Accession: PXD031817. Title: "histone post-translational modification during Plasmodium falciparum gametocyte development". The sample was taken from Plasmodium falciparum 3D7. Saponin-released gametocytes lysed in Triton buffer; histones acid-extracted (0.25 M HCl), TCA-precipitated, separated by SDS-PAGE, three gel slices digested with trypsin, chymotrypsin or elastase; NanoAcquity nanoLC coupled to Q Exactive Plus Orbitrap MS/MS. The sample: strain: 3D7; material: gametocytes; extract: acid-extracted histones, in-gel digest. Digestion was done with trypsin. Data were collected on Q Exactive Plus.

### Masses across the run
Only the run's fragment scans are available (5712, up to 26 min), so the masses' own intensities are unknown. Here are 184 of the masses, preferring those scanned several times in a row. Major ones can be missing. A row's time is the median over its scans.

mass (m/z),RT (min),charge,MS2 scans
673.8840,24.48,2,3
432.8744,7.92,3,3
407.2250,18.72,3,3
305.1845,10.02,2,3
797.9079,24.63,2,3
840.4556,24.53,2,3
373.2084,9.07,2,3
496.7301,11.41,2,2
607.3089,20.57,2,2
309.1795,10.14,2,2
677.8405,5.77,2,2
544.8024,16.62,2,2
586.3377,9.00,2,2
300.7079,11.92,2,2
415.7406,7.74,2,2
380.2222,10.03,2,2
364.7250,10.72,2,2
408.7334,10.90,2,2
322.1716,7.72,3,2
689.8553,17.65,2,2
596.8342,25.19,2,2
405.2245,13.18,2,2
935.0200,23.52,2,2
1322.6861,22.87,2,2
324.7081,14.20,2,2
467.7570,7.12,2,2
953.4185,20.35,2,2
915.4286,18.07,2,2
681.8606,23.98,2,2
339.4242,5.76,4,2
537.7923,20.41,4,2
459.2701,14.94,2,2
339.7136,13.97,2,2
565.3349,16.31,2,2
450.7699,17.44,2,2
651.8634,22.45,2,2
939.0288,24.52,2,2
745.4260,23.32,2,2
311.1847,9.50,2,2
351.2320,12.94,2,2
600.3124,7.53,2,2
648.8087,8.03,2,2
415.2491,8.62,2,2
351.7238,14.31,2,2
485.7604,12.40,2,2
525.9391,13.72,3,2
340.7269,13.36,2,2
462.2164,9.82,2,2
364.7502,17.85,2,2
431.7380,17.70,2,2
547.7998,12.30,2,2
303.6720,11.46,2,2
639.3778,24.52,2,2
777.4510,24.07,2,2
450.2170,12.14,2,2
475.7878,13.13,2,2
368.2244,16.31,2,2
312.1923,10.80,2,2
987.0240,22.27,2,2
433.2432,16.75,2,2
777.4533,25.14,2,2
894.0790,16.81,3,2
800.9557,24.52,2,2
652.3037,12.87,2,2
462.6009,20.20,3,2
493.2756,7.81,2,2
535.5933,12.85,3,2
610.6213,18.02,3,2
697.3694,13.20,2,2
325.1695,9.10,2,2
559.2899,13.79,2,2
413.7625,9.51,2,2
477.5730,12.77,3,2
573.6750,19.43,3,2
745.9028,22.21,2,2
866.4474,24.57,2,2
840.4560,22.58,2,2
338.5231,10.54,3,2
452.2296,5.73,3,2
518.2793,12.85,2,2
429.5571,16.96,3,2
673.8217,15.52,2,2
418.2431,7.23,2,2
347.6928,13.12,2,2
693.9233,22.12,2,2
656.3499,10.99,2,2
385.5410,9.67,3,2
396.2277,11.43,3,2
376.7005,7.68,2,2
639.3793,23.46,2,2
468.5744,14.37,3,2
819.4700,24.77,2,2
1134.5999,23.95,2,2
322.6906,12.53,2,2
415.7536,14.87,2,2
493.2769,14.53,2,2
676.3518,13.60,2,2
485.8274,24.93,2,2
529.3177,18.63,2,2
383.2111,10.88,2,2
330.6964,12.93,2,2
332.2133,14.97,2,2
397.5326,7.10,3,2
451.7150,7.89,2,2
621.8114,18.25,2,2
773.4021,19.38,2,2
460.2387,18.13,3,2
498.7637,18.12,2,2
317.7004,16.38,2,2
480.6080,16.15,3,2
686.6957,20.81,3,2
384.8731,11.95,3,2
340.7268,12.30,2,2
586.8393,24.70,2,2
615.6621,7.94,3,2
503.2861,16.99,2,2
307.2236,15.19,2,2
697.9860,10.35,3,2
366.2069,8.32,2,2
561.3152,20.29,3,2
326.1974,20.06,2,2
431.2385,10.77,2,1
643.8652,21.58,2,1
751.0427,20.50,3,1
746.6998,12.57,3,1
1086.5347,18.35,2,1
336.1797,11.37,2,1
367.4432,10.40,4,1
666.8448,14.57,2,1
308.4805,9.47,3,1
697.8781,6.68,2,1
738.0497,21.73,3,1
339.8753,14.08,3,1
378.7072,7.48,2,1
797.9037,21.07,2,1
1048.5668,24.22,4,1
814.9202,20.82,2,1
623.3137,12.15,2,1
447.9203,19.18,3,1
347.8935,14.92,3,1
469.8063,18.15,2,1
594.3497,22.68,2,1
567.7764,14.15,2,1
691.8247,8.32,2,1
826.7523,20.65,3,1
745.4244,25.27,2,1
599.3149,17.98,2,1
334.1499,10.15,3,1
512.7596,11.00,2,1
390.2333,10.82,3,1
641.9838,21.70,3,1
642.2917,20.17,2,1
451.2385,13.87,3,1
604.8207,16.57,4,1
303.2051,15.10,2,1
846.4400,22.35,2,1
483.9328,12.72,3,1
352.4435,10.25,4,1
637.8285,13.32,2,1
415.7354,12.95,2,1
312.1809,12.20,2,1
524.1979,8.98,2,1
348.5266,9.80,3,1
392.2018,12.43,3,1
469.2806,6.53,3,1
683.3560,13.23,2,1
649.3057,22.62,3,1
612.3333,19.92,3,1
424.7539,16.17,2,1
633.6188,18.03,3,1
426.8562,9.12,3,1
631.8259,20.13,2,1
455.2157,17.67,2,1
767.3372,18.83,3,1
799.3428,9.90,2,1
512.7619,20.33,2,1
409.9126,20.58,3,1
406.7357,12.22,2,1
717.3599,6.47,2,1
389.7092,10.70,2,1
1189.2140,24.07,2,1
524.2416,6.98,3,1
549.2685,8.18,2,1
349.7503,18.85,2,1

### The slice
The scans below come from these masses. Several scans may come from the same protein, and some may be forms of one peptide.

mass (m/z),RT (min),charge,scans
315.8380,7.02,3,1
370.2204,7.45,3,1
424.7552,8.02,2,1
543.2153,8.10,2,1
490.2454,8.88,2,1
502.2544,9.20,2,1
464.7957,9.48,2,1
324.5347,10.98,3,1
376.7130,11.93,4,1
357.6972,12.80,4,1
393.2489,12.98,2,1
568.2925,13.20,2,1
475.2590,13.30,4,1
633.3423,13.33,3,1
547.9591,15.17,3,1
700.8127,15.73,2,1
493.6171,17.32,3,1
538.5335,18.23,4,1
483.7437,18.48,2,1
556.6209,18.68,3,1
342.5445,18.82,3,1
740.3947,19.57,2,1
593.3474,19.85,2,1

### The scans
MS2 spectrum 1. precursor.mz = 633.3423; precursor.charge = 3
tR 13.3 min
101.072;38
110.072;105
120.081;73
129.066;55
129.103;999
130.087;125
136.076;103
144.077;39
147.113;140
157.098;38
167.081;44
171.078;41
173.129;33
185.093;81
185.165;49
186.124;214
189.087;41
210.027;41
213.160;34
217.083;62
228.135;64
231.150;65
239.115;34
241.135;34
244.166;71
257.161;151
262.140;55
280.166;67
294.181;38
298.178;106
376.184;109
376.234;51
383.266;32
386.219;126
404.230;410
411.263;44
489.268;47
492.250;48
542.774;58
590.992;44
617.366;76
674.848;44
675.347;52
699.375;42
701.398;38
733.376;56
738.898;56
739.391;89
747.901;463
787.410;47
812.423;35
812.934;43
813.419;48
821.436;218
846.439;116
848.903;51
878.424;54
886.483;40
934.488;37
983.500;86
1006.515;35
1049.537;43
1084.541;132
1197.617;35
Best candidate: AGKFPSLITHNDKINDK
Confidence in the match: 0.99
Close rivals: none close
Source protein: 60S ribosomal protein L1, putative (PF3D7_1441200, Q8IL58)
Ion assignments: 129.10 is y1-H2O, 747.90 is y13²⁺, 404.23 is b4, 821.44 is y14²⁺, 186.12 is int(GK), 257.16 is b3, 147.11 is y1, 1084.54 is y9, 386.22 is b4-H2O, 130.09 is y1-NH3, 846.44 is y7, 376.18 is y3, 298.18 is int(PSL), 110.07 is immonium H, 739.39 is y13-NH3²⁺, 983.50 is y8, 185.09 is int(PS), 617.37 is y5, 120.08 is b3-H2O²⁺, 280.17 is int(PSL-H2O), 228.14 is int(IN), 542.77 is y9²⁺, 738.90 is y13-H2O²⁺, 262.14 is y2, 129.07 is b2, 376.23 is a4, 492.25 is y8²⁺, 489.27 is y4, 411.26 is int(PSLI), 167.08 is int(PS-H2O), 699.38 is y12²⁺, 701.40 is b7, 101.07 is a2, 157.10 is int(PS-CO), 812.42 is y14-H2O²⁺, 1197.62 is y10, 239.12 is int(TH)

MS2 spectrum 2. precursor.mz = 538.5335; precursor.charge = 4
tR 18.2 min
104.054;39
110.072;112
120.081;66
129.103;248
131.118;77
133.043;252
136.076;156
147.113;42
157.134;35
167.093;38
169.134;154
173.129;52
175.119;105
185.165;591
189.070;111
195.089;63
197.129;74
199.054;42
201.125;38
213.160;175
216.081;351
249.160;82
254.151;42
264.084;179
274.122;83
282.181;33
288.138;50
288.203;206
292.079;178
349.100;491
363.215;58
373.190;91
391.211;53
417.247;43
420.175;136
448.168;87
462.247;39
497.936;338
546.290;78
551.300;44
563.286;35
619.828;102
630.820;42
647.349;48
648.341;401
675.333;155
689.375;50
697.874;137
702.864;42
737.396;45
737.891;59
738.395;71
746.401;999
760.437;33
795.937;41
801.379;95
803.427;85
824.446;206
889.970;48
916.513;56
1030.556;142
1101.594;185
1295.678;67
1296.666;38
Best candidate: VLC[Carbamidomethyl]MGVPVGHANLKEEELR
Confidence in the match: 0.99
Close rivals: none close
Source protein: 60S ribosomal protein L1, putative (PF3D7_1441200, Q8IL58)
Ion assignments: 746.40 is y13²⁺, 185.17 is a2, 349.10 is int(C[Carbamidomethyl]MG), 648.34 is y11²⁺, 497.94 is y13³⁺, 133.04 is immonium C(cam), 824.45 is y15²⁺, 288.20 is y2, 1101.59 is y9, 264.08 is int(C[Carbamidomethyl]M-CO), 292.08 is int(C[Carbamidomethyl]M), 213.16 is b2, 675.33 is y5, 169.13 is int(VP-CO), 1030.56 is y8, 697.87 is y12²⁺, 110.07 is immonium H, 189.07 is int(MG), 175.12 is y1, 619.83 is y10²⁺, 373.19 is b3, 448.17 is int(C[Carbamidomethyl]MGV), 803.43 is y6, 274.12 is int(LC[Carbamidomethyl]), 546.29 is y4, 197.13 is int(VP), 738.40 is y13-NH3²⁺ M+1, 1295.68 is y11, 195.09 is int(GH), 737.89 is y13-NH3²⁺, 916.51 is y7, 391.21 is int(PVGH), 288.14 is int(MGV), 889.97 is y16²⁺, 737.40 is y13-H2O²⁺, 551.30 is y9²⁺, 417.25 is y3, 254.15 is int(GVP), 795.94 is y14²⁺, 104.05 is immonium M, 462.25 is int(PVGHA), 167.09 is int(GH-CO)

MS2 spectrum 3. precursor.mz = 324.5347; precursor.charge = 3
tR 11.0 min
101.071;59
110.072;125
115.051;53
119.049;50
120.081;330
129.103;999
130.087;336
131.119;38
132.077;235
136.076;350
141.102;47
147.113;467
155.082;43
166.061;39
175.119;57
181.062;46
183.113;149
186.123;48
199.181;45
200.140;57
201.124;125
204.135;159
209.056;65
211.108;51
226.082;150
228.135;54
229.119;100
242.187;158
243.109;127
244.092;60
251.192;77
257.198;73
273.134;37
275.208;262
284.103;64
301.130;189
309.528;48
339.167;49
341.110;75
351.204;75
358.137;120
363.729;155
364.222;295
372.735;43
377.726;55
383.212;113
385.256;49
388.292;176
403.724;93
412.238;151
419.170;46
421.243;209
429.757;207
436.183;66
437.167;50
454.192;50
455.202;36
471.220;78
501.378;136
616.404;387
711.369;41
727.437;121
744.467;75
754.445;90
Best candidate: LNQDLLKK
Confidence in the match: 0.99
Close rivals: none close
Source protein: 60S ribosomal protein L1, putative (PF3D7_1441200, Q8IL58)
Ion assignments: 129.10 is y1-H2O, 147.11 is y1, 616.40 is y5, 130.09 is y1-NH3, 364.22 is y6-NH3²⁺, 275.21 is y2, 421.24 is y7-NH3²⁺, 429.76 is y7²⁺, 388.29 is y3, 363.73 is y6-H2O²⁺, 501.38 is y4, 727.44 is y6-NH3, 358.14 is int(NQD), 471.22 is b4, 251.19 is y4²⁺, 744.47 is y6, 257.20 is y2-H2O, 101.07 is immonium Q, 200.14 is a2, 228.14 is b2, 211.11 is b2-NH3, 454.19 is b4-NH3, 339.17 is b3-NH3, 372.74 is y6²⁺

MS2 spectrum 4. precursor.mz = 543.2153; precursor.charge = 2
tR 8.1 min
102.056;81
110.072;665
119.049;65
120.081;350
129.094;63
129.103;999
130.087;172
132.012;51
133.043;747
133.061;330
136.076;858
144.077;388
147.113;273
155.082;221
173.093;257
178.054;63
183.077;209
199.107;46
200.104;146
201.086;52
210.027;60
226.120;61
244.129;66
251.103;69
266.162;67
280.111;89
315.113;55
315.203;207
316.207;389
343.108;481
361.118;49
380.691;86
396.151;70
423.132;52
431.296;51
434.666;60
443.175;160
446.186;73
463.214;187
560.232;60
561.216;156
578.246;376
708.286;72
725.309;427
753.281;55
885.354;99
Best candidate: EAC[Carbamidomethyl]FDKSDN
Confidence in the match: 0.99
Close rivals: none close
Source protein: Translocation protein SEC62 (PF3D7_1438100, Q8IL86)
Ion assignments: 133.04 is immonium C(cam), 343.11 is b3-H2O, 725.31 is y6, 578.25 is y5, 120.08 is immonium F, 133.06 is y1, 173.09 is a2, 183.08 is b2-H2O, 463.21 is y4, 443.18 is y7²⁺, 561.22 is y5-NH3, 885.35 is y7, 102.06 is a1, 446.19 is y4-NH3, 708.29 is y6-NH3, 434.67 is y7-NH3²⁺, 560.23 is y5-H2O, 423.13 is int(C[Carbamidomethyl]FD), 201.09 is b2, 361.12 is b3

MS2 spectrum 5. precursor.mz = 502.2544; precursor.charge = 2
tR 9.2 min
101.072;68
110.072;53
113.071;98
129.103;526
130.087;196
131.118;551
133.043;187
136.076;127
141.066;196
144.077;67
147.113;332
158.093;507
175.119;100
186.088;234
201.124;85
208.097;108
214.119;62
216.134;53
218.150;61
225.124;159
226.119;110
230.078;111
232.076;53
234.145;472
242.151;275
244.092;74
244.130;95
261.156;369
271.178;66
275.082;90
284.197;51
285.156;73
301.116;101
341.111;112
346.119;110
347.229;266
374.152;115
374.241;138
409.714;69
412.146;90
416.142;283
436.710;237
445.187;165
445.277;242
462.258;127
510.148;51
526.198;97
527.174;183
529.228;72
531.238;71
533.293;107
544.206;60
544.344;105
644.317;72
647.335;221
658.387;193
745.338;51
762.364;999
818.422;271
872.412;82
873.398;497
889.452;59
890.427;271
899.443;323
Best candidate: NAC[Carbamidomethyl]NVAINK
Confidence in the match: 0.99
Close rivals: none close
Source protein: T-complex protein 1 subunit eta (MAL3P3.6, O77323)
Ion assignments: 129.10 is y1-H2O, 158.09 is a2, 261.16 is y2, 147.11 is y1, 818.42 is y7, 445.28 is y4, 186.09 is b2, 130.09 is y1-NH3, 658.39 is y6, 133.04 is immonium C(cam), 445.19 is int(AC[Carbamidomethyl]NV), 374.24 is y3, 374.15 is int(C[Carbamidomethyl]NV), 346.12 is b3, 544.34 is y5, 244.13 is y2-NH3, 285.16 is int(NVA), 409.71 is y7²⁺, 889.45 is y8, 284.20 is int(VAI)
Likely co-fragmented peptide: IQDNADISK, charge 2, m/z 502.26; its peaks: 234.15 is y2, 242.15 is b2, 347.23 is y3, 462.26 is y4, 533.29 is y5, 647.34 is y6, 762.36 is y7, 890.43 is y8

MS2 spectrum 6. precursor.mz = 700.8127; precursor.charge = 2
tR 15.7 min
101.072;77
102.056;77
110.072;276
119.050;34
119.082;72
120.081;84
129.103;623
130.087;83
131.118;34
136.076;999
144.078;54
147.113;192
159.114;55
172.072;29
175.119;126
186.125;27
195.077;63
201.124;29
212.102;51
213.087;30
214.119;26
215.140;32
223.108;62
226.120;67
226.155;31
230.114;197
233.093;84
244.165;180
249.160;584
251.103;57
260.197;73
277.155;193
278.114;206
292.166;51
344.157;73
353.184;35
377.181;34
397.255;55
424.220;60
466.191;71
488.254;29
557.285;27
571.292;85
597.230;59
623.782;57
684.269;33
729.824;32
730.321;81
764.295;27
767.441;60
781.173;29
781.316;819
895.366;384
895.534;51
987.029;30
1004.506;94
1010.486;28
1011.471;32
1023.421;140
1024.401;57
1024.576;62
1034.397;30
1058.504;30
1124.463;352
Best candidate: YITQNPSMC[Carbamidomethyl]MR
Confidence in the match: 0.99
Close rivals: none close
Source protein: E3 ubiquitin-protein ligase CHFR (PF3D7_1205500, Q8I5Z0)
Ion assignments: 136.08 is immonium Y, 781.32 is y6, 249.16 is a2, 895.37 is y7, 1124.46 is y9, 230.11 is int(TQ), 277.16 is b2, 1023.42 is y8, 175.12 is y1, 101.07 is immonium Q, 344.16 is int(TQN), 466.19 is y3, 597.23 is y4, 212.10 is int(NP), 684.27 is y5, 215.14 is int(IT), 488.25 is b4-H2O, 764.30 is y6-NH3

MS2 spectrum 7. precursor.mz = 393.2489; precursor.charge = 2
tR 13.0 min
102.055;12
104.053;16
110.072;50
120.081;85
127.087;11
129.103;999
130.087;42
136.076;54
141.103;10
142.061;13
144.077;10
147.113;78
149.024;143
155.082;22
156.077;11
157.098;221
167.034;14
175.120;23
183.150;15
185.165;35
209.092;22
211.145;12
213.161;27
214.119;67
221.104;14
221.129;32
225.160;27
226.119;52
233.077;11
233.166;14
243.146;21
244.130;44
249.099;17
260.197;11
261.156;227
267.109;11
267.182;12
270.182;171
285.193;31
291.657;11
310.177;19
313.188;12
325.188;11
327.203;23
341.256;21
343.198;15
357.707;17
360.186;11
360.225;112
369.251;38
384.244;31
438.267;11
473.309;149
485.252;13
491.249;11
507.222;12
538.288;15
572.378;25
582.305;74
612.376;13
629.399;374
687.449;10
Best candidate: GVGVLVNK
Confidence in the match: 0.99
Close rivals: none close
Source protein: 60S ribosomal protein L21 (PF3D7_1426000, Q8ILK3)
Ion assignments: 129.10 is a2, 629.40 is y6, 261.16 is y2, 157.10 is b2, 270.18 is int(GVL), 473.31 is y4, 360.23 is y3, 147.11 is y1, 214.12 is b3, 244.13 is y2-NH3, 130.09 is y1-NH3, 369.25 is int(VGVL), 185.17 is int(VL-CO), 384.24 is p-H2O²⁺, 285.19 is a4, 213.16 is int(VL), 572.38 is y5, 327.20 is int(LVN), 243.15 is y2-H2O, 343.20 is y3-NH3, 612.38 is y6-NH3, 313.19 is b4

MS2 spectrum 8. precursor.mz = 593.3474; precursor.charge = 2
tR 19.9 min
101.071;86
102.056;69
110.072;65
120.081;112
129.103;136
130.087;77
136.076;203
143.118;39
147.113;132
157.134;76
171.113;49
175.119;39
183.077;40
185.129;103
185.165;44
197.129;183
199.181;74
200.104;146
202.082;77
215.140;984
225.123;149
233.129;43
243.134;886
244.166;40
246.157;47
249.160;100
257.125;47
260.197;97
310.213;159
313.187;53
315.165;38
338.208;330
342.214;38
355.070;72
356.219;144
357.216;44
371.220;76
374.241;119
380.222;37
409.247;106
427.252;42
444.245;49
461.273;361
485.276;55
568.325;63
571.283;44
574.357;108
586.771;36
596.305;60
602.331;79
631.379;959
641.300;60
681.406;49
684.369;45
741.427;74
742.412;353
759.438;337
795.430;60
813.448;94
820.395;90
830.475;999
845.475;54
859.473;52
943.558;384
Best candidate: ELIAQGISNLK
Confidence in the match: 0.99
Close rivals: none close
Source protein: Eukaryotic translation initiation factor 3 subunit C (PF3D7_1206200, Q8I5Y3)
Ion assignments: 830.48 is y8, 215.14 is a2, 631.38 is y6, 243.13 is b2, 943.56 is y9, 461.27 is y4, 742.41 is y7-NH3, 759.44 is y7, 338.21 is b3-H2O, 225.12 is b2-H2O, 200.10 is int(AQ), 356.22 is b3, 129.10 is y1-H2O, 147.11 is y1, 374.24 is y3, 574.36 is y5, 409.25 is b4-H2O, 185.13 is int(IA), 260.20 is y2, 813.45 is y8-NH3, 101.07 is immonium Q, 130.09 is y1-NH3, 202.08 is int(SN), 157.13 is int(IA-CO), 371.22 is y7-H2O²⁺, 741.43 is y7-H2O, 102.06 is a1, 795.43 is b8-NH3, 313.19 is int(IAQ), 171.11 is int(GI), 444.25 is y4-NH3, 257.13 is int(AQG), 357.22 is y3-NH3, 427.25 is b4, 143.12 is int(GI-CO), 315.17 is int(ISN), 380.22 is y7²⁺

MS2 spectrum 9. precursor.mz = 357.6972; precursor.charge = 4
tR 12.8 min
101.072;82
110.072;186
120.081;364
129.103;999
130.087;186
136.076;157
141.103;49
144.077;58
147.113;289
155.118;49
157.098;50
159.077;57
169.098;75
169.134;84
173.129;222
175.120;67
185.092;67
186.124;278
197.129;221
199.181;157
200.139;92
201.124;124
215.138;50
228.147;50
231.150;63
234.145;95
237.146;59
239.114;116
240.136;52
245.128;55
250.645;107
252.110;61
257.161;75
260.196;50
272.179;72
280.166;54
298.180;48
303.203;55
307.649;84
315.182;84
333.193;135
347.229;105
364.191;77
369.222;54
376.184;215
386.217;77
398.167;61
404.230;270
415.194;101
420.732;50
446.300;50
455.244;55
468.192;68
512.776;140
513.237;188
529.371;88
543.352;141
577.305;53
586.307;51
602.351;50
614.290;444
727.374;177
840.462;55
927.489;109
Against scan 1, this peptide measures about 470.25 Da lighter. Shared peaks include that scan's b3, b4, y1 and y3. Moved by the same mass, divided by the ion's charge: scan 1's y9 to 614.29 (y5 here), y9²⁺ to 307.65 (y5²⁺ here), y10 to 727.37 (y6 here), y13²⁺ to 512.78 (y9²⁺ here), y14²⁺ to 586.31 (y10²⁺ here).
Best candidate: AGKFPSLITHNDK
Confidence in the match: 0.99
Close rivals: none close
Source protein: 60S ribosomal protein L1, putative (PF3D7_1441200, Q8IL58)
Ion assignments: 129.10 is y1-H2O, 614.29 is y5, 120.08 is immonium F, 147.11 is y1, 186.12 is int(GK), 404.23 is b4, 173.13 is int(SL-CO), 197.13 is int(IT-H2O), 376.18 is y3, 513.24 is y4, 110.07 is immonium H, 130.09 is y1-NH3, 727.37 is y6, 512.78 is y9²⁺, 333.19 is int(GKF), 201.12 is int(SL), 239.11 is int(TH), 927.49 is y8, 307.65 is y5²⁺, 101.07 is a2, 386.22 is b4-H2O, 364.19 is y6²⁺, 257.16 is b3, 185.09 is int(PS), 252.11 is int(HN), 840.46 is y7, 245.13 is int(FP), 455.24 is y8-H2O²⁺, 577.31 is y10-H2O²⁺, 240.14 is b3-NH3, 586.31 is y10²⁺, 420.73 is y7²⁺, 215.14 is int(IT), 157.10 is int(PS-CO)

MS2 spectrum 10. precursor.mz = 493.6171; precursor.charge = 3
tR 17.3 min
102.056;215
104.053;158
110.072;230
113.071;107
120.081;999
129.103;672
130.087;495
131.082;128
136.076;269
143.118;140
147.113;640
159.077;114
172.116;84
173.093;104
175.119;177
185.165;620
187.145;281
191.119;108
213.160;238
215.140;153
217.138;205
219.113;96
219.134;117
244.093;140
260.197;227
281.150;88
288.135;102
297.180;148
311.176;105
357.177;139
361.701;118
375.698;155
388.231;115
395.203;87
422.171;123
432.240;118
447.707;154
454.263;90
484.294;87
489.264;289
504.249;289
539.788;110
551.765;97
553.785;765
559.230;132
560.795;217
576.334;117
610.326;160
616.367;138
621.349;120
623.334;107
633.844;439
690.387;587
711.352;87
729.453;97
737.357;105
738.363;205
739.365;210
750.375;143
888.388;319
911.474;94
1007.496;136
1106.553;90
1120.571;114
Best candidate: VLDRHELNELIK
Confidence in the match: 0.99
Close rivals: none close
Source protein: E3 ubiquitin-protein ligase CHFR (PF3D7_1205500, Q8I5Z0)
Ion assignments: 553.79 is b9²⁺, 129.10 is y1-H2O, 147.11 is y1, 185.17 is a2, 690.39 is y11²⁺, 130.09 is y1-NH3, 633.84 is y10²⁺, 489.26 is b8²⁺, 187.15 is y3²⁺, 213.16 is b2, 110.07 is immonium H, 260.20 is y2, 102.06 is immonium E, 610.33 is b10²⁺, 375.70 is b6²⁺, 244.09 is int(NE), 357.18 is int(ELN), 616.37 is y5, 621.35 is b5, 432.24 is b7²⁺, 576.33 is y9²⁺, 311.18 is b5²⁺, 729.45 is y6, 1106.55 is b9, 484.29 is b4

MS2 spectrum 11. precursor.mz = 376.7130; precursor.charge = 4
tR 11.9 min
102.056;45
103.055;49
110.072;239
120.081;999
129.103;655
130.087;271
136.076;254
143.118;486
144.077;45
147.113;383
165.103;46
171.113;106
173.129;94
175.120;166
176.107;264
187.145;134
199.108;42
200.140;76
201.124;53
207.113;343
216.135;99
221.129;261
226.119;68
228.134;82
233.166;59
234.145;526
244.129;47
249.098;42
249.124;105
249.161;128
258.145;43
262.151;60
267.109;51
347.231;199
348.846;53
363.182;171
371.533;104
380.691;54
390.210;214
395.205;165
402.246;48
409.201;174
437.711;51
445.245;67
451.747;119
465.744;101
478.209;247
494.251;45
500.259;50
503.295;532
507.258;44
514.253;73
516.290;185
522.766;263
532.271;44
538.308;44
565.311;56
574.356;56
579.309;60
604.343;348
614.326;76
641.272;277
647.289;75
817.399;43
Best candidate: GLDKHEHINILSK
Confidence in the match: 0.99
Close rivals: none close
Source protein: Eukaryotic translation initiation factor 3 subunit C (PF3D7_1206200, Q8I5Y3)
Ion assignments: 129.10 is y1-H2O, 234.15 is y2, 143.12 is a2, 147.11 is y1, 130.09 is y1-NH3, 522.77 is b9²⁺, 110.07 is immonium H, 347.23 is y3, 409.20 is b7²⁺, 395.21 is int(KHE), 171.11 is b2, 465.74 is b8²⁺, 216.14 is y2-H2O, 514.25 is b9-NH3²⁺, 445.25 is y11³⁺, 579.31 is b10²⁺, 574.36 is y5, 348.85 is b9³⁺, 102.06 is immonium E, 258.15 is a3, 817.40 is b7, 199.11 is b4-NH3²⁺

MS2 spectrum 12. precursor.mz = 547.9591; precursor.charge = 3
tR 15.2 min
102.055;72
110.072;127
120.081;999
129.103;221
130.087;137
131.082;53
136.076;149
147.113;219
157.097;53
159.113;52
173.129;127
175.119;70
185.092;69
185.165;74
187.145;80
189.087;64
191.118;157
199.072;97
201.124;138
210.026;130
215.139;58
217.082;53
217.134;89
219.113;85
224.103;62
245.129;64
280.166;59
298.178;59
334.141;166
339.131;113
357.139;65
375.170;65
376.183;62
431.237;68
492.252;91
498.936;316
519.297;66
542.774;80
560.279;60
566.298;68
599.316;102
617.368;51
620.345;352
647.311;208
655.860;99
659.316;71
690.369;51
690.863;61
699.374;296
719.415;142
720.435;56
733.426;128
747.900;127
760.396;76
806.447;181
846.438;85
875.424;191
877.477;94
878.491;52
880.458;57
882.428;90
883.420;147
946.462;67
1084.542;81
Relative to scan 1, this peptide measures about 256.15 Da lighter. The peaks in common include that scan's y3, y5, y7, y8²⁺, y9, y9²⁺, y12²⁺ and y13²⁺.
Best candidate: FPSLITHNDKINDK
Confidence in the match: 0.99
Close rivals: none close
Source protein: 60S ribosomal protein L1, putative (PF3D7_1441200, Q8IL58)
Ion assignments: 120.08 is immonium F, 498.94 is y13³⁺, 699.37 is y12²⁺, 129.10 is y1-H2O, 147.11 is y1, 130.09 is y1-NH3, 110.07 is immonium H, 747.90 is y13²⁺, 599.32 is y10²⁺, 655.86 is y11²⁺, 492.25 is y8²⁺, 217.13 is a2, 846.44 is y7, 1084.54 is y9, 542.77 is y9²⁺, 245.13 is b2, 376.18 is y3, 690.86 is b12²⁺, 298.18 is int(PSL), 280.17 is int(PSL-H2O), 617.37 is y5, 690.37 is y12-H2O²⁺

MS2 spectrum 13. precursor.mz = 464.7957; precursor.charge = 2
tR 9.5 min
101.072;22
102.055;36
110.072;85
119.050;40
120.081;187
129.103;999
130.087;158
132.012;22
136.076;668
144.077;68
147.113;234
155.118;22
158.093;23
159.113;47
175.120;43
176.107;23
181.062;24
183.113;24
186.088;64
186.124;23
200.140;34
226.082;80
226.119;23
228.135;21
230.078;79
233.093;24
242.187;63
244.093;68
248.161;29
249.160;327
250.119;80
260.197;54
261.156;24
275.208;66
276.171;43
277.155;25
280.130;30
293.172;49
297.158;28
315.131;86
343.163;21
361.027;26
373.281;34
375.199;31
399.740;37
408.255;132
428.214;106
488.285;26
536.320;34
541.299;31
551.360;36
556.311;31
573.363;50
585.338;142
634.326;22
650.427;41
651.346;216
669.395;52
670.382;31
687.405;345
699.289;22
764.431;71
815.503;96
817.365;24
Best candidate: IKNAELIK
Confidence in the match: 0.99
Close rivals: none close
Source protein: 60S ribosomal protein L21 (PF3D7_1426000, Q8ILK3)
Ion assignments: 129.10 is y1-H2O, 687.41 is y6, 147.11 is y1, 130.09 is y1-NH3, 408.26 is y7²⁺, 428.21 is int(NAEL), 815.50 is y7, 315.13 is int(NAE), 242.19 is b2, 260.20 is y2, 669.40 is b6, 573.36 is y5, 399.74 is y7-NH3²⁺, 102.06 is immonium E, 373.28 is y3, 670.38 is y6-NH3, 556.31 is b5

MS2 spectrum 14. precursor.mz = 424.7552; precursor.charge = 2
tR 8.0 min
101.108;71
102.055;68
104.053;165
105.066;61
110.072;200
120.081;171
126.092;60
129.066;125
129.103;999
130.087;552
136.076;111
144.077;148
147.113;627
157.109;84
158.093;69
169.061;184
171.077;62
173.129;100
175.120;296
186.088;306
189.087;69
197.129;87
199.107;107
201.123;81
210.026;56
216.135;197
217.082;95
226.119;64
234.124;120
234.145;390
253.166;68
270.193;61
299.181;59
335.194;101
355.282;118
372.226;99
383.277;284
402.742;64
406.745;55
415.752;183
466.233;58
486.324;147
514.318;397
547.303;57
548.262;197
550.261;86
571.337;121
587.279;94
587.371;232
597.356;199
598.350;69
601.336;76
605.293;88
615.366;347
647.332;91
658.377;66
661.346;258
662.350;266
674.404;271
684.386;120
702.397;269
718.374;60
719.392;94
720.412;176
Best candidate: RLIMTSK
Confidence in the match: 0.98
Close rivals: none close
Source protein: Translocation protein SEC62 (PF3D7_1438100, Q8IL86)
Ion assignments: 129.10 is y1-H2O, 147.11 is y1, 130.09 is y1-NH3, 514.32 is b4, 234.15 is y2, 615.37 is b5, 383.28 is b3, 674.40 is a6, 702.40 is b6, 587.37 is a5, 597.36 is b5-H2O, 216.14 is y2-H2O, 415.75 is p-H2O²⁺, 104.05 is immonium M, 486.32 is a4, 684.39 is b6-H2O, 355.28 is a3, 335.19 is y3, 101.11 is immonium K, 189.09 is int(TS), 253.17 is b2-NH3, 171.08 is int(TS-H2O), 270.19 is b2, 299.18 is b5-H2O²⁺, 466.23 is y4

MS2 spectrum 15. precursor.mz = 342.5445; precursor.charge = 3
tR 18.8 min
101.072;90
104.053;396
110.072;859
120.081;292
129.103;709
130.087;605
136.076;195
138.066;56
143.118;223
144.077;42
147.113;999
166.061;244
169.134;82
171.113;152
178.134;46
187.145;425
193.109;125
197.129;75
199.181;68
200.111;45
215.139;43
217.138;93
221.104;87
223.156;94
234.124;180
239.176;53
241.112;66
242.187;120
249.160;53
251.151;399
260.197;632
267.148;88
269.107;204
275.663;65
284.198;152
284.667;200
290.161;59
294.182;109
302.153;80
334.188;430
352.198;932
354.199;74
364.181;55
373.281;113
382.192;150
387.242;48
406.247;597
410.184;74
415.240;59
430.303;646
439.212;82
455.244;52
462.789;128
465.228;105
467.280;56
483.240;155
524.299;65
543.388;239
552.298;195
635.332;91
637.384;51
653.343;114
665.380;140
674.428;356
Best candidate: TIHMIGLLK
Confidence in the match: 0.99
Close rivals: none close
Source protein: Eukaryotic translation initiation factor 3 subunit C (PF3D7_1206200, Q8I5Y3)
Ion assignments: 147.11 is y1, 352.20 is b3, 110.07 is immonium H, 129.10 is y1-H2O, 430.30 is y4, 260.20 is y2, 130.09 is y1-NH3, 406.25 is y7²⁺, 334.19 is b3-H2O, 187.15 is y3²⁺, 251.15 is int(IH), 104.05 is immonium M, 674.43 is y6, 543.39 is y5, 143.12 is int(IG-CO), 269.11 is int(HM), 483.24 is b4, 284.20 is int(IGL), 171.11 is int(IG), 382.19 is int(IHM), 462.79 is y8²⁺, 242.19 is y2-H2O, 653.34 is b6, 373.28 is y3, 465.23 is b4-H2O, 223.16 is int(IH-CO), 635.33 is b6-H2O, 439.21 is int(HMIG), 302.15 is int(MIG), 197.13 is b2-H2O, 241.11 is int(HM-CO), 415.24 is int(MIGL), 455.24 is a4, 215.14 is b2

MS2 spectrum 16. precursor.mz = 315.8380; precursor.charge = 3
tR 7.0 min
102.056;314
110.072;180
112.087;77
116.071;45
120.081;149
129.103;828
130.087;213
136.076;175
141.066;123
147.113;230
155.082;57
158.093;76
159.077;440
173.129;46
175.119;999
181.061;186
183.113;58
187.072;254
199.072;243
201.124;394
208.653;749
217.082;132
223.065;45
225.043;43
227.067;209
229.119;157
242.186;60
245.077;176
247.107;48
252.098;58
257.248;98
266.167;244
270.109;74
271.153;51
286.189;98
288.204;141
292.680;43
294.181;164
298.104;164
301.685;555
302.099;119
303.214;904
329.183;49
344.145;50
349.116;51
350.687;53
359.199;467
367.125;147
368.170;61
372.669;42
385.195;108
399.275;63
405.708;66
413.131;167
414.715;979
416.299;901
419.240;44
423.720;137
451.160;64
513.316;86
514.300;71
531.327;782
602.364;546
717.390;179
Best candidate: VEDADLKR
Confidence in the match: 0.99
Close rivals: none close
Source protein: T-complex protein 1 subunit eta (MAL3P3.6, O77323)
Ion assignments: 175.12 is y1, 414.72 is y7-H2O²⁺, 303.21 is y2, 416.30 is y3, 531.33 is y4, 208.65 is y3²⁺, 301.69 is y5²⁺, 602.36 is y5, 359.20 is y6²⁺, 159.08 is int(DA-CO), 201.12 is a2, 102.06 is immonium E, 187.07 is int(DA), 266.17 is y4²⁺, 227.07 is int(ED-H2O), 717.39 is y6, 245.08 is int(ED), 229.12 is b2, 423.72 is y7²⁺, 217.08 is int(ED-CO), 302.10 is int(DAD), 286.19 is y2-NH3, 513.32 is y4-H2O, 112.09 is immonium R-NH3, 158.09 is y1-NH3, 514.30 is y4-NH3, 399.28 is y3-NH3, 242.19 is int(LK), 350.69 is y6-NH3²⁺, 344.15 is b3, 292.68 is y5-H2O²⁺

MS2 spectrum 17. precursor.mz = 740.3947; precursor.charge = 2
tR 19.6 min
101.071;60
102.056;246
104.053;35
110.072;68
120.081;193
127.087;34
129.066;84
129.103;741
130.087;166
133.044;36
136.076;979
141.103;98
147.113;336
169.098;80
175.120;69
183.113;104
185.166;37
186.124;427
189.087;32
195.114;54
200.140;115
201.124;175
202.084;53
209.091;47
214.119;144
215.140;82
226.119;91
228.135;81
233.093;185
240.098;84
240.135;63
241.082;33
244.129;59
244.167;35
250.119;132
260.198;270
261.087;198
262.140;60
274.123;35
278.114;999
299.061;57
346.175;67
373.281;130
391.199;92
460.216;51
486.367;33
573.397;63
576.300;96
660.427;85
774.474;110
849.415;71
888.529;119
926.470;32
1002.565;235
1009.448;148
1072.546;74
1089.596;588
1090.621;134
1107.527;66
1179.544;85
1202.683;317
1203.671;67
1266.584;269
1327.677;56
Best candidate: YNLSNNNSSLILK
Confidence in the match: 0.99
Close rivals: none close
Source protein: E3 ubiquitin-protein ligase CHFR (PF3D7_1205500, Q8I5Z0)
Ion assignments: 278.11 is b2, 136.08 is immonium Y, 129.10 is y1-H2O, 1089.60 is y10, 147.11 is y1, 1202.68 is y11, 260.20 is y2, 1002.57 is y9, 261.09 is b2-NH3, 201.12 is int(LS), 130.09 is y1-NH3, 250.12 is a2, 373.28 is y3, 888.53 is y8, 200.14 is int(NL-CO), 774.47 is y7, 183.11 is int(LS-H2O), 391.20 is b3, 660.43 is y6, 228.14 is int(NL), 573.40 is y5, 202.08 is int(SN), 460.22 is b4-H2O, 486.37 is y4

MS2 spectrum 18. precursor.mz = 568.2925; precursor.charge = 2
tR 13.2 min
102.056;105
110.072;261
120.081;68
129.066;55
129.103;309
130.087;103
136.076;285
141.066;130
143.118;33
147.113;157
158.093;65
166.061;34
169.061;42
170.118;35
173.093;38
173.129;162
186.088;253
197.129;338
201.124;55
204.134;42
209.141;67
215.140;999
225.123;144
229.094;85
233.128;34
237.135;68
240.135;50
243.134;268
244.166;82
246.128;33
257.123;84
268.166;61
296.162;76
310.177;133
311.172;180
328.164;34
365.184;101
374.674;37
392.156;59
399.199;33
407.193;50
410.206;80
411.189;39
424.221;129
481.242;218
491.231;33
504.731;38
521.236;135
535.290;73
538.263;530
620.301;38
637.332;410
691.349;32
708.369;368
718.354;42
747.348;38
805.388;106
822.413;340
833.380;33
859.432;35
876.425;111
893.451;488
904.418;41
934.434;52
Best candidate: ELANAVNNYK
Confidence in the match: 0.99
Close rivals: none close
Source protein: Uncharacterized protein (PF3D7_1106900, Q8IIT4)
Ion assignments: 215.14 is a2, 538.26 is y4, 893.45 is y8, 637.33 is y5, 708.37 is y6, 822.41 is y7, 129.10 is y1-H2O, 136.08 is immonium Y, 243.13 is b2, 186.09 is int(AN), 481.24 is b5-H2O, 147.11 is y1, 225.12 is b2-H2O, 521.24 is y4-NH3, 310.18 is y2, 424.22 is y3, 876.43 is y8-NH3, 805.39 is y7-NH3, 102.06 is a1, 130.09 is y1-NH3, 229.09 is int(NN), 257.12 is int(ANA), 410.21 is b4-H2O, 296.16 is b3-H2O, 158.09 is int(AN-CO), 392.16 is int(NNY), 407.19 is y3-NH3, 411.19 is b4-NH3, 620.30 is y5-NH3, 328.16 is int(VNN), 399.20 is int(NAVN), 691.35 is y6-NH3

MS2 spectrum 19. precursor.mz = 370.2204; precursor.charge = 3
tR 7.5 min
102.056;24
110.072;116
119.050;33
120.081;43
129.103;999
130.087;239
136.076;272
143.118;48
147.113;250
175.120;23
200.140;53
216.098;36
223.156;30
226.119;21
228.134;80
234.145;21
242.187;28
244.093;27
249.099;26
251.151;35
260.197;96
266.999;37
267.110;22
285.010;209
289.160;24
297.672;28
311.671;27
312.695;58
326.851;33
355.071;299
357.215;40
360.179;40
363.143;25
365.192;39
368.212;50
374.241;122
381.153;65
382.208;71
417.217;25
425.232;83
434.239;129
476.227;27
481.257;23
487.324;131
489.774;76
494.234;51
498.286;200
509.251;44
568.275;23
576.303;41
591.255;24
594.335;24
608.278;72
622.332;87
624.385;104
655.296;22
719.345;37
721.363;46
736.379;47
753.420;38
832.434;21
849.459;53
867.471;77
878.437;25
Best candidate: LKNEHINIK
Confidence in the match: 0.99
Close rivals: none close
Source protein: 60S ribosomal protein L21 (PF3D7_1426000, Q8ILK3)
Ion assignments: 129.10 is y1-H2O, 147.11 is y1, 130.09 is y1-NH3, 498.29 is y8²⁺, 487.32 is y4, 434.24 is y7²⁺, 374.24 is y3, 110.07 is immonium H, 624.39 is y5, 260.20 is y2, 622.33 is b5, 425.23 is b7²⁺, 867.47 is y7, 489.77 is y8-NH3²⁺, 381.15 is int(NEH), 312.70 is y5²⁺, 849.46 is b7, 494.23 is int(NEHI), 368.21 is b6²⁺, 509.25 is int(KNEH), 357.22 is y3-NH3, 365.19 is int(HIN), 753.42 is y6, 242.19 is b2, 311.67 is b5²⁺, 363.14 is int(NEH-H2O), 102.06 is immonium E, 594.34 is a5, 832.43 is b7-NH3

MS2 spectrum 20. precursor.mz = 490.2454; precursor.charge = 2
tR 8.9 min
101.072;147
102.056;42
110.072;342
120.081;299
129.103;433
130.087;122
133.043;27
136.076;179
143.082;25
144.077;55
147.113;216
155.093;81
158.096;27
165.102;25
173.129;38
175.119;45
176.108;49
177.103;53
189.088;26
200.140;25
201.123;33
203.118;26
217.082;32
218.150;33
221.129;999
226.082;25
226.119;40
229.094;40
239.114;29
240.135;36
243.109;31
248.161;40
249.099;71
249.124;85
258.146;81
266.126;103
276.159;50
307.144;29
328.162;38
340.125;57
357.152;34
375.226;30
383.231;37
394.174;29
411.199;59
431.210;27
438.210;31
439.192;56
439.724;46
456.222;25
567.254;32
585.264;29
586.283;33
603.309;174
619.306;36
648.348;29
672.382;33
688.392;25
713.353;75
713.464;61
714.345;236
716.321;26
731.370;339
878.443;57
Best candidate: TFQNNVEK
Confidence in the match: 0.99
Close rivals: none close
Source protein: Eukaryotic translation initiation factor 3 subunit C (PF3D7_1206200, Q8I5Y3)
Ion assignments: 221.13 is a2, 129.10 is y1-H2O, 731.37 is y6, 120.08 is immonium F, 714.35 is y6-NH3, 147.11 is y1, 603.31 is y5, 101.07 is immonium Q, 130.09 is y1-NH3, 249.12 is b2, 258.15 is y2-H2O, 878.44 is y7, 276.16 is y2, 439.72 is y7²⁺, 102.06 is immonium E, 229.09 is int(NN), 328.16 is int(NNV), 357.15 is int(QNN), 586.28 is y5-NH3, 243.11 is int(QN), 375.23 is y3, 431.21 is y7-NH3²⁺, 456.22 is int(QNNV)

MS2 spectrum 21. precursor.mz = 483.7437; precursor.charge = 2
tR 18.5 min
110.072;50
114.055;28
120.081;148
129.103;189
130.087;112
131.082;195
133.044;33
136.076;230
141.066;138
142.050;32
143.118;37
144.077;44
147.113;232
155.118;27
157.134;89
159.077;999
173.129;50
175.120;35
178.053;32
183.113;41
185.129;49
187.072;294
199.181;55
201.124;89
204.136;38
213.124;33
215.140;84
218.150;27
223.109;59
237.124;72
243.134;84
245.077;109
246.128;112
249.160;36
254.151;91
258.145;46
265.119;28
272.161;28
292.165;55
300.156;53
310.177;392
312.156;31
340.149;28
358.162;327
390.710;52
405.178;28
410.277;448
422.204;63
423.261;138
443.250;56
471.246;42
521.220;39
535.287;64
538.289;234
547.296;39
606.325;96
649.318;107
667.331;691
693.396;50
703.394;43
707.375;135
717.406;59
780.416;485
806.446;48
Best candidate: DAIEDIYK
Confidence in the match: 0.95
Close rivals: none close
Source protein: Proteasome subunit alpha type-3, putative (PF3D7_0317000, O77396)
Ion assignments: 159.08 is a2, 667.33 is y5, 780.42 is y6, 310.18 is y2, 358.16 is int(IED), 187.07 is b2, 538.29 is y4, 147.11 is y1, 136.08 is immonium Y, 129.10 is y1-H2O, 423.26 is y3, 130.09 is y1-NH3, 245.08 is int(ED), 649.32 is y5-H2O, 157.13 is int(AI-CO), 243.13 is int(IE), 215.14 is int(IE-CO), 292.17 is y2-H2O, 300.16 is b3, 390.71 is y6²⁺, 185.13 is int(AI), 471.25 is int(IEDI), 272.16 is a3, 340.15 is int(IED-H2O)

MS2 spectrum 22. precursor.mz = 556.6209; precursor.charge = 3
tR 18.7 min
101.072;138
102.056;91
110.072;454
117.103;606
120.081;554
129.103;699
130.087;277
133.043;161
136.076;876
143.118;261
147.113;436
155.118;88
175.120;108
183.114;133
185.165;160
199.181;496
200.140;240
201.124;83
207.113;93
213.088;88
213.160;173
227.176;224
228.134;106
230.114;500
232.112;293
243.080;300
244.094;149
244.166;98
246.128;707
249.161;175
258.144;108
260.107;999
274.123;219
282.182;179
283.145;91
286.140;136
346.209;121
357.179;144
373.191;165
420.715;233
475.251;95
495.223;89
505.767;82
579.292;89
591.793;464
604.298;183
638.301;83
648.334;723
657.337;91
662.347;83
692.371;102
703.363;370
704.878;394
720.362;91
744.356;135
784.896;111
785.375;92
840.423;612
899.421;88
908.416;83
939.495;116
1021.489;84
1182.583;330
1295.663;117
Best candidate: VC[Carbamidomethyl]ILGDAVHVEEAQK
Confidence in the match: 0.99
Close rivals: none close
Source protein: 60S ribosomal protein L1, putative (PF3D7_1441200, Q8IL58)
Ion assignments: 260.11 is b2, 648.33 is y12²⁺, 246.13 is int(C[Carbamidomethyl]I-CO), 129.10 is y1-H2O, 840.42 is y7, 199.18 is int(IL-CO), 591.79 is y11²⁺, 110.07 is immonium H, 147.11 is y1, 704.88 is y13²⁺, 703.36 is y6, 1182.58 is y11, 232.11 is a2, 130.09 is y1-NH3, 420.72 is y7²⁺, 227.18 is int(IL), 274.12 is int(C[Carbamidomethyl]I), 604.30 is y5, 373.19 is b3, 133.04 is immonium C(cam), 244.09 is int(GDA), 357.18 is int(LGDA), 101.07 is immonium Q, 286.14 is int(LGD), 346.21 is y3, 1295.66 is y12, 939.50 is y8, 784.90 is y14²⁺, 258.14 is y2-NH3, 475.25 is y4, 102.06 is immonium E, 495.22 is int(HVEE), 505.77 is y9²⁺

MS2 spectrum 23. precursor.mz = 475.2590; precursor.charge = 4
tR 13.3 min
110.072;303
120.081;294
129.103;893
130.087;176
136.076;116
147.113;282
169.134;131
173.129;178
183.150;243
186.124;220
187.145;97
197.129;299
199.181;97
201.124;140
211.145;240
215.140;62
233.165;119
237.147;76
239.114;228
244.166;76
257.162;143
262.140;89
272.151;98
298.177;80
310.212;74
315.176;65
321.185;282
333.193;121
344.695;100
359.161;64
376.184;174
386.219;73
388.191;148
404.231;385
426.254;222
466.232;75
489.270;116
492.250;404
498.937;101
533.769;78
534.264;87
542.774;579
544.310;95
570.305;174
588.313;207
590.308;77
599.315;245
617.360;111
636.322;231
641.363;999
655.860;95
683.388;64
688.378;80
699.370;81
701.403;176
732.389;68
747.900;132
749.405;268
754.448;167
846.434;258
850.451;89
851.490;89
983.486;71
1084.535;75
The same neutral mass as scan 1, in a different charge state and at about the same time. Recurring here: scan 1's y5, y7, y8, y8²⁺, y9, y9²⁺, y12²⁺ and y13²⁺.
Best candidate: AGKFPSLITHNDKINDK
Confidence in the match: 0.99
Close rivals: none close
Source protein: 60S ribosomal protein L1, putative (PF3D7_1441200, Q8IL58)
Ion assignments: 129.10 is y1-H2O, 542.77 is y9²⁺, 492.25 is y8²⁺, 404.23 is b4, 110.07 is immonium H, 120.08 is immonium F, 147.11 is y1, 846.43 is y7, 599.32 is y10²⁺, 239.11 is int(TH), 186.12 is int(GK), 588.31 is b6, 173.13 is int(SL-CO), 130.09 is y1-NH3, 701.40 is b7, 570.31 is b6-H2O, 376.18 is y3, 257.16 is b3, 201.12 is int(SL), 747.90 is y13²⁺, 333.19 is int(GKF), 489.27 is y4, 617.36 is y5, 498.94 is y13³⁺, 187.15 is int(IT-CO), 655.86 is y11²⁺, 262.14 is y2, 534.26 is y9-NH3²⁺, 699.37 is y12²⁺, 298.18 is int(PSL), 533.77 is y9-H2O²⁺, 590.31 is y10-H2O²⁺, 1084.54 is y9, 386.22 is b4-H2O, 983.49 is y8, 732.39 is y6, 359.16 is y3-NH3, 683.39 is b7-H2O, 215.14 is int(IT)
Likely co-fragmented peptide: VPLPPTAQK, charge 2, m/z 475.79; its peaks: 197.13 is b2, 310.21 is b3, 544.31 is y5, 641.36 is y6, 754.45 is y7

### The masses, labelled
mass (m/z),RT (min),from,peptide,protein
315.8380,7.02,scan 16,VEDADLKR,MAL3P3.6
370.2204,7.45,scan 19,LKNEHINIK,60S ribosomal protein L21 (Q8ILK3)
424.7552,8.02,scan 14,RLIMTSK,Translocation protein SEC62 (Q8IL86)
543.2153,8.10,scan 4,EAC[Carbamidomethyl]FDKSDN,Translocation protein SEC62 (Q8IL86)
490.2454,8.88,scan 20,TFQNNVEK,Eukaryotic translation initiation factor 3 subunit C (Q8I5Y3)
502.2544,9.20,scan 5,NAC[Carbamidomethyl]NVAINK,MAL3P3.6
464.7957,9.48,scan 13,IKNAELIK,60S ribosomal protein L21 (Q8ILK3)
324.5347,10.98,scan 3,LNQDLLKK,"60S ribosomal protein L1, putative (Q8IL58)"
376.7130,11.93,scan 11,GLDKHEHINILSK,Eukaryotic translation initiation factor 3 subunit C (Q8I5Y3)
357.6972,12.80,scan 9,AGKFPSLITHNDK,"60S ribosomal protein L1, putative (Q8IL58)"
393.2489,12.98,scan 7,GVGVLVNK,60S ribosomal protein L21 (Q8ILK3)
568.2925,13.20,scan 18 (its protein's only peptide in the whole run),ELANAVNNYK,Uncharacterized protein (Q8IIT4) (rests on one peptide)
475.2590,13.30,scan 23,AGKFPSLITHNDKINDK,"60S ribosomal protein L1, putative (Q8IL58)"
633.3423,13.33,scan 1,AGKFPSLITHNDKINDK,"60S ribosomal protein L1, putative (Q8IL58)"
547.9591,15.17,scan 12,FPSLITHNDKINDK,"60S ribosomal protein L1, putative (Q8IL58)"
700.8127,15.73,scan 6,YITQNPSMC[Carbamidomethyl]MR,E3 ubiquitin-protein ligase CHFR (Q8I5Z0)
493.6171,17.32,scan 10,VLDRHELNELIK,E3 ubiquitin-protein ligase CHFR (Q8I5Z0)
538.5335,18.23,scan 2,VLC[Carbamidomethyl]MGVPVGHANLKEEELR,"60S ribosomal protein L1, putative (Q8IL58)"
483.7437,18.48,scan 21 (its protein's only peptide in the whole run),DAIEDIYK,"Proteasome subunit alpha type-3, putative (O77396) (rests on one peptide)"
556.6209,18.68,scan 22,VC[Carbamidomethyl]ILGDAVHVEEAQK,"60S ribosomal protein L1, putative (Q8IL58)"
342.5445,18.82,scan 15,TIHMIGLLK,Eukaryotic translation initiation factor 3 subunit C (Q8I5Y3)
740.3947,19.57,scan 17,YNLSNNNSSLILK,E3 ubiquitin-protein ligase CHFR (Q8I5Z0)
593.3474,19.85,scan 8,ELIAQGISNLK,Eukaryotic translation initiation factor 3 subunit C (Q8I5Y3)

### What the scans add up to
- Scans 1, 2, 3, 9, 12, 22 and 23: 6 peptides of 60S ribosomal protein L1, putative (PF3D7_1441200, Q8IL58). These scans cover residues 4-11, 64-78, 130-146 and 161-179 of its 217 residues.
- Scans 4 and 14: 2 peptides of Translocation protein SEC62 (PF3D7_1438100, Q8IL86). These scans cover residues 116-122 and 369-377 of its 377 residues.
- Scans 5 and 16: 2 peptides of T-complex protein 1 subunit eta (MAL3P3.6, O77323). These scans cover residues 129-137 and 316-323 of its 539 residues.
- Scans 6, 10 and 17: 3 peptides of E3 ubiquitin-protein ligase CHFR (PF3D7_1205500, Q8I5Z0). These scans cover residues 402-414, 635-645 and 770-781 of its 1785 residues.
- Scans 7, 13 and 19: 3 peptides of 60S ribosomal protein L21 (PF3D7_1426000, Q8ILK3). These scans cover residues 72-79, 111-118 and 122-130 of its 161 residues.
- Scans 8, 11, 15 and 20: 4 peptides of Eukaryotic translation initiation factor 3 subunit C (PF3D7_1206200, Q8I5Y3). These scans cover residues 122-129, 367-379, 500-508 and 697-707 of its 984 residues.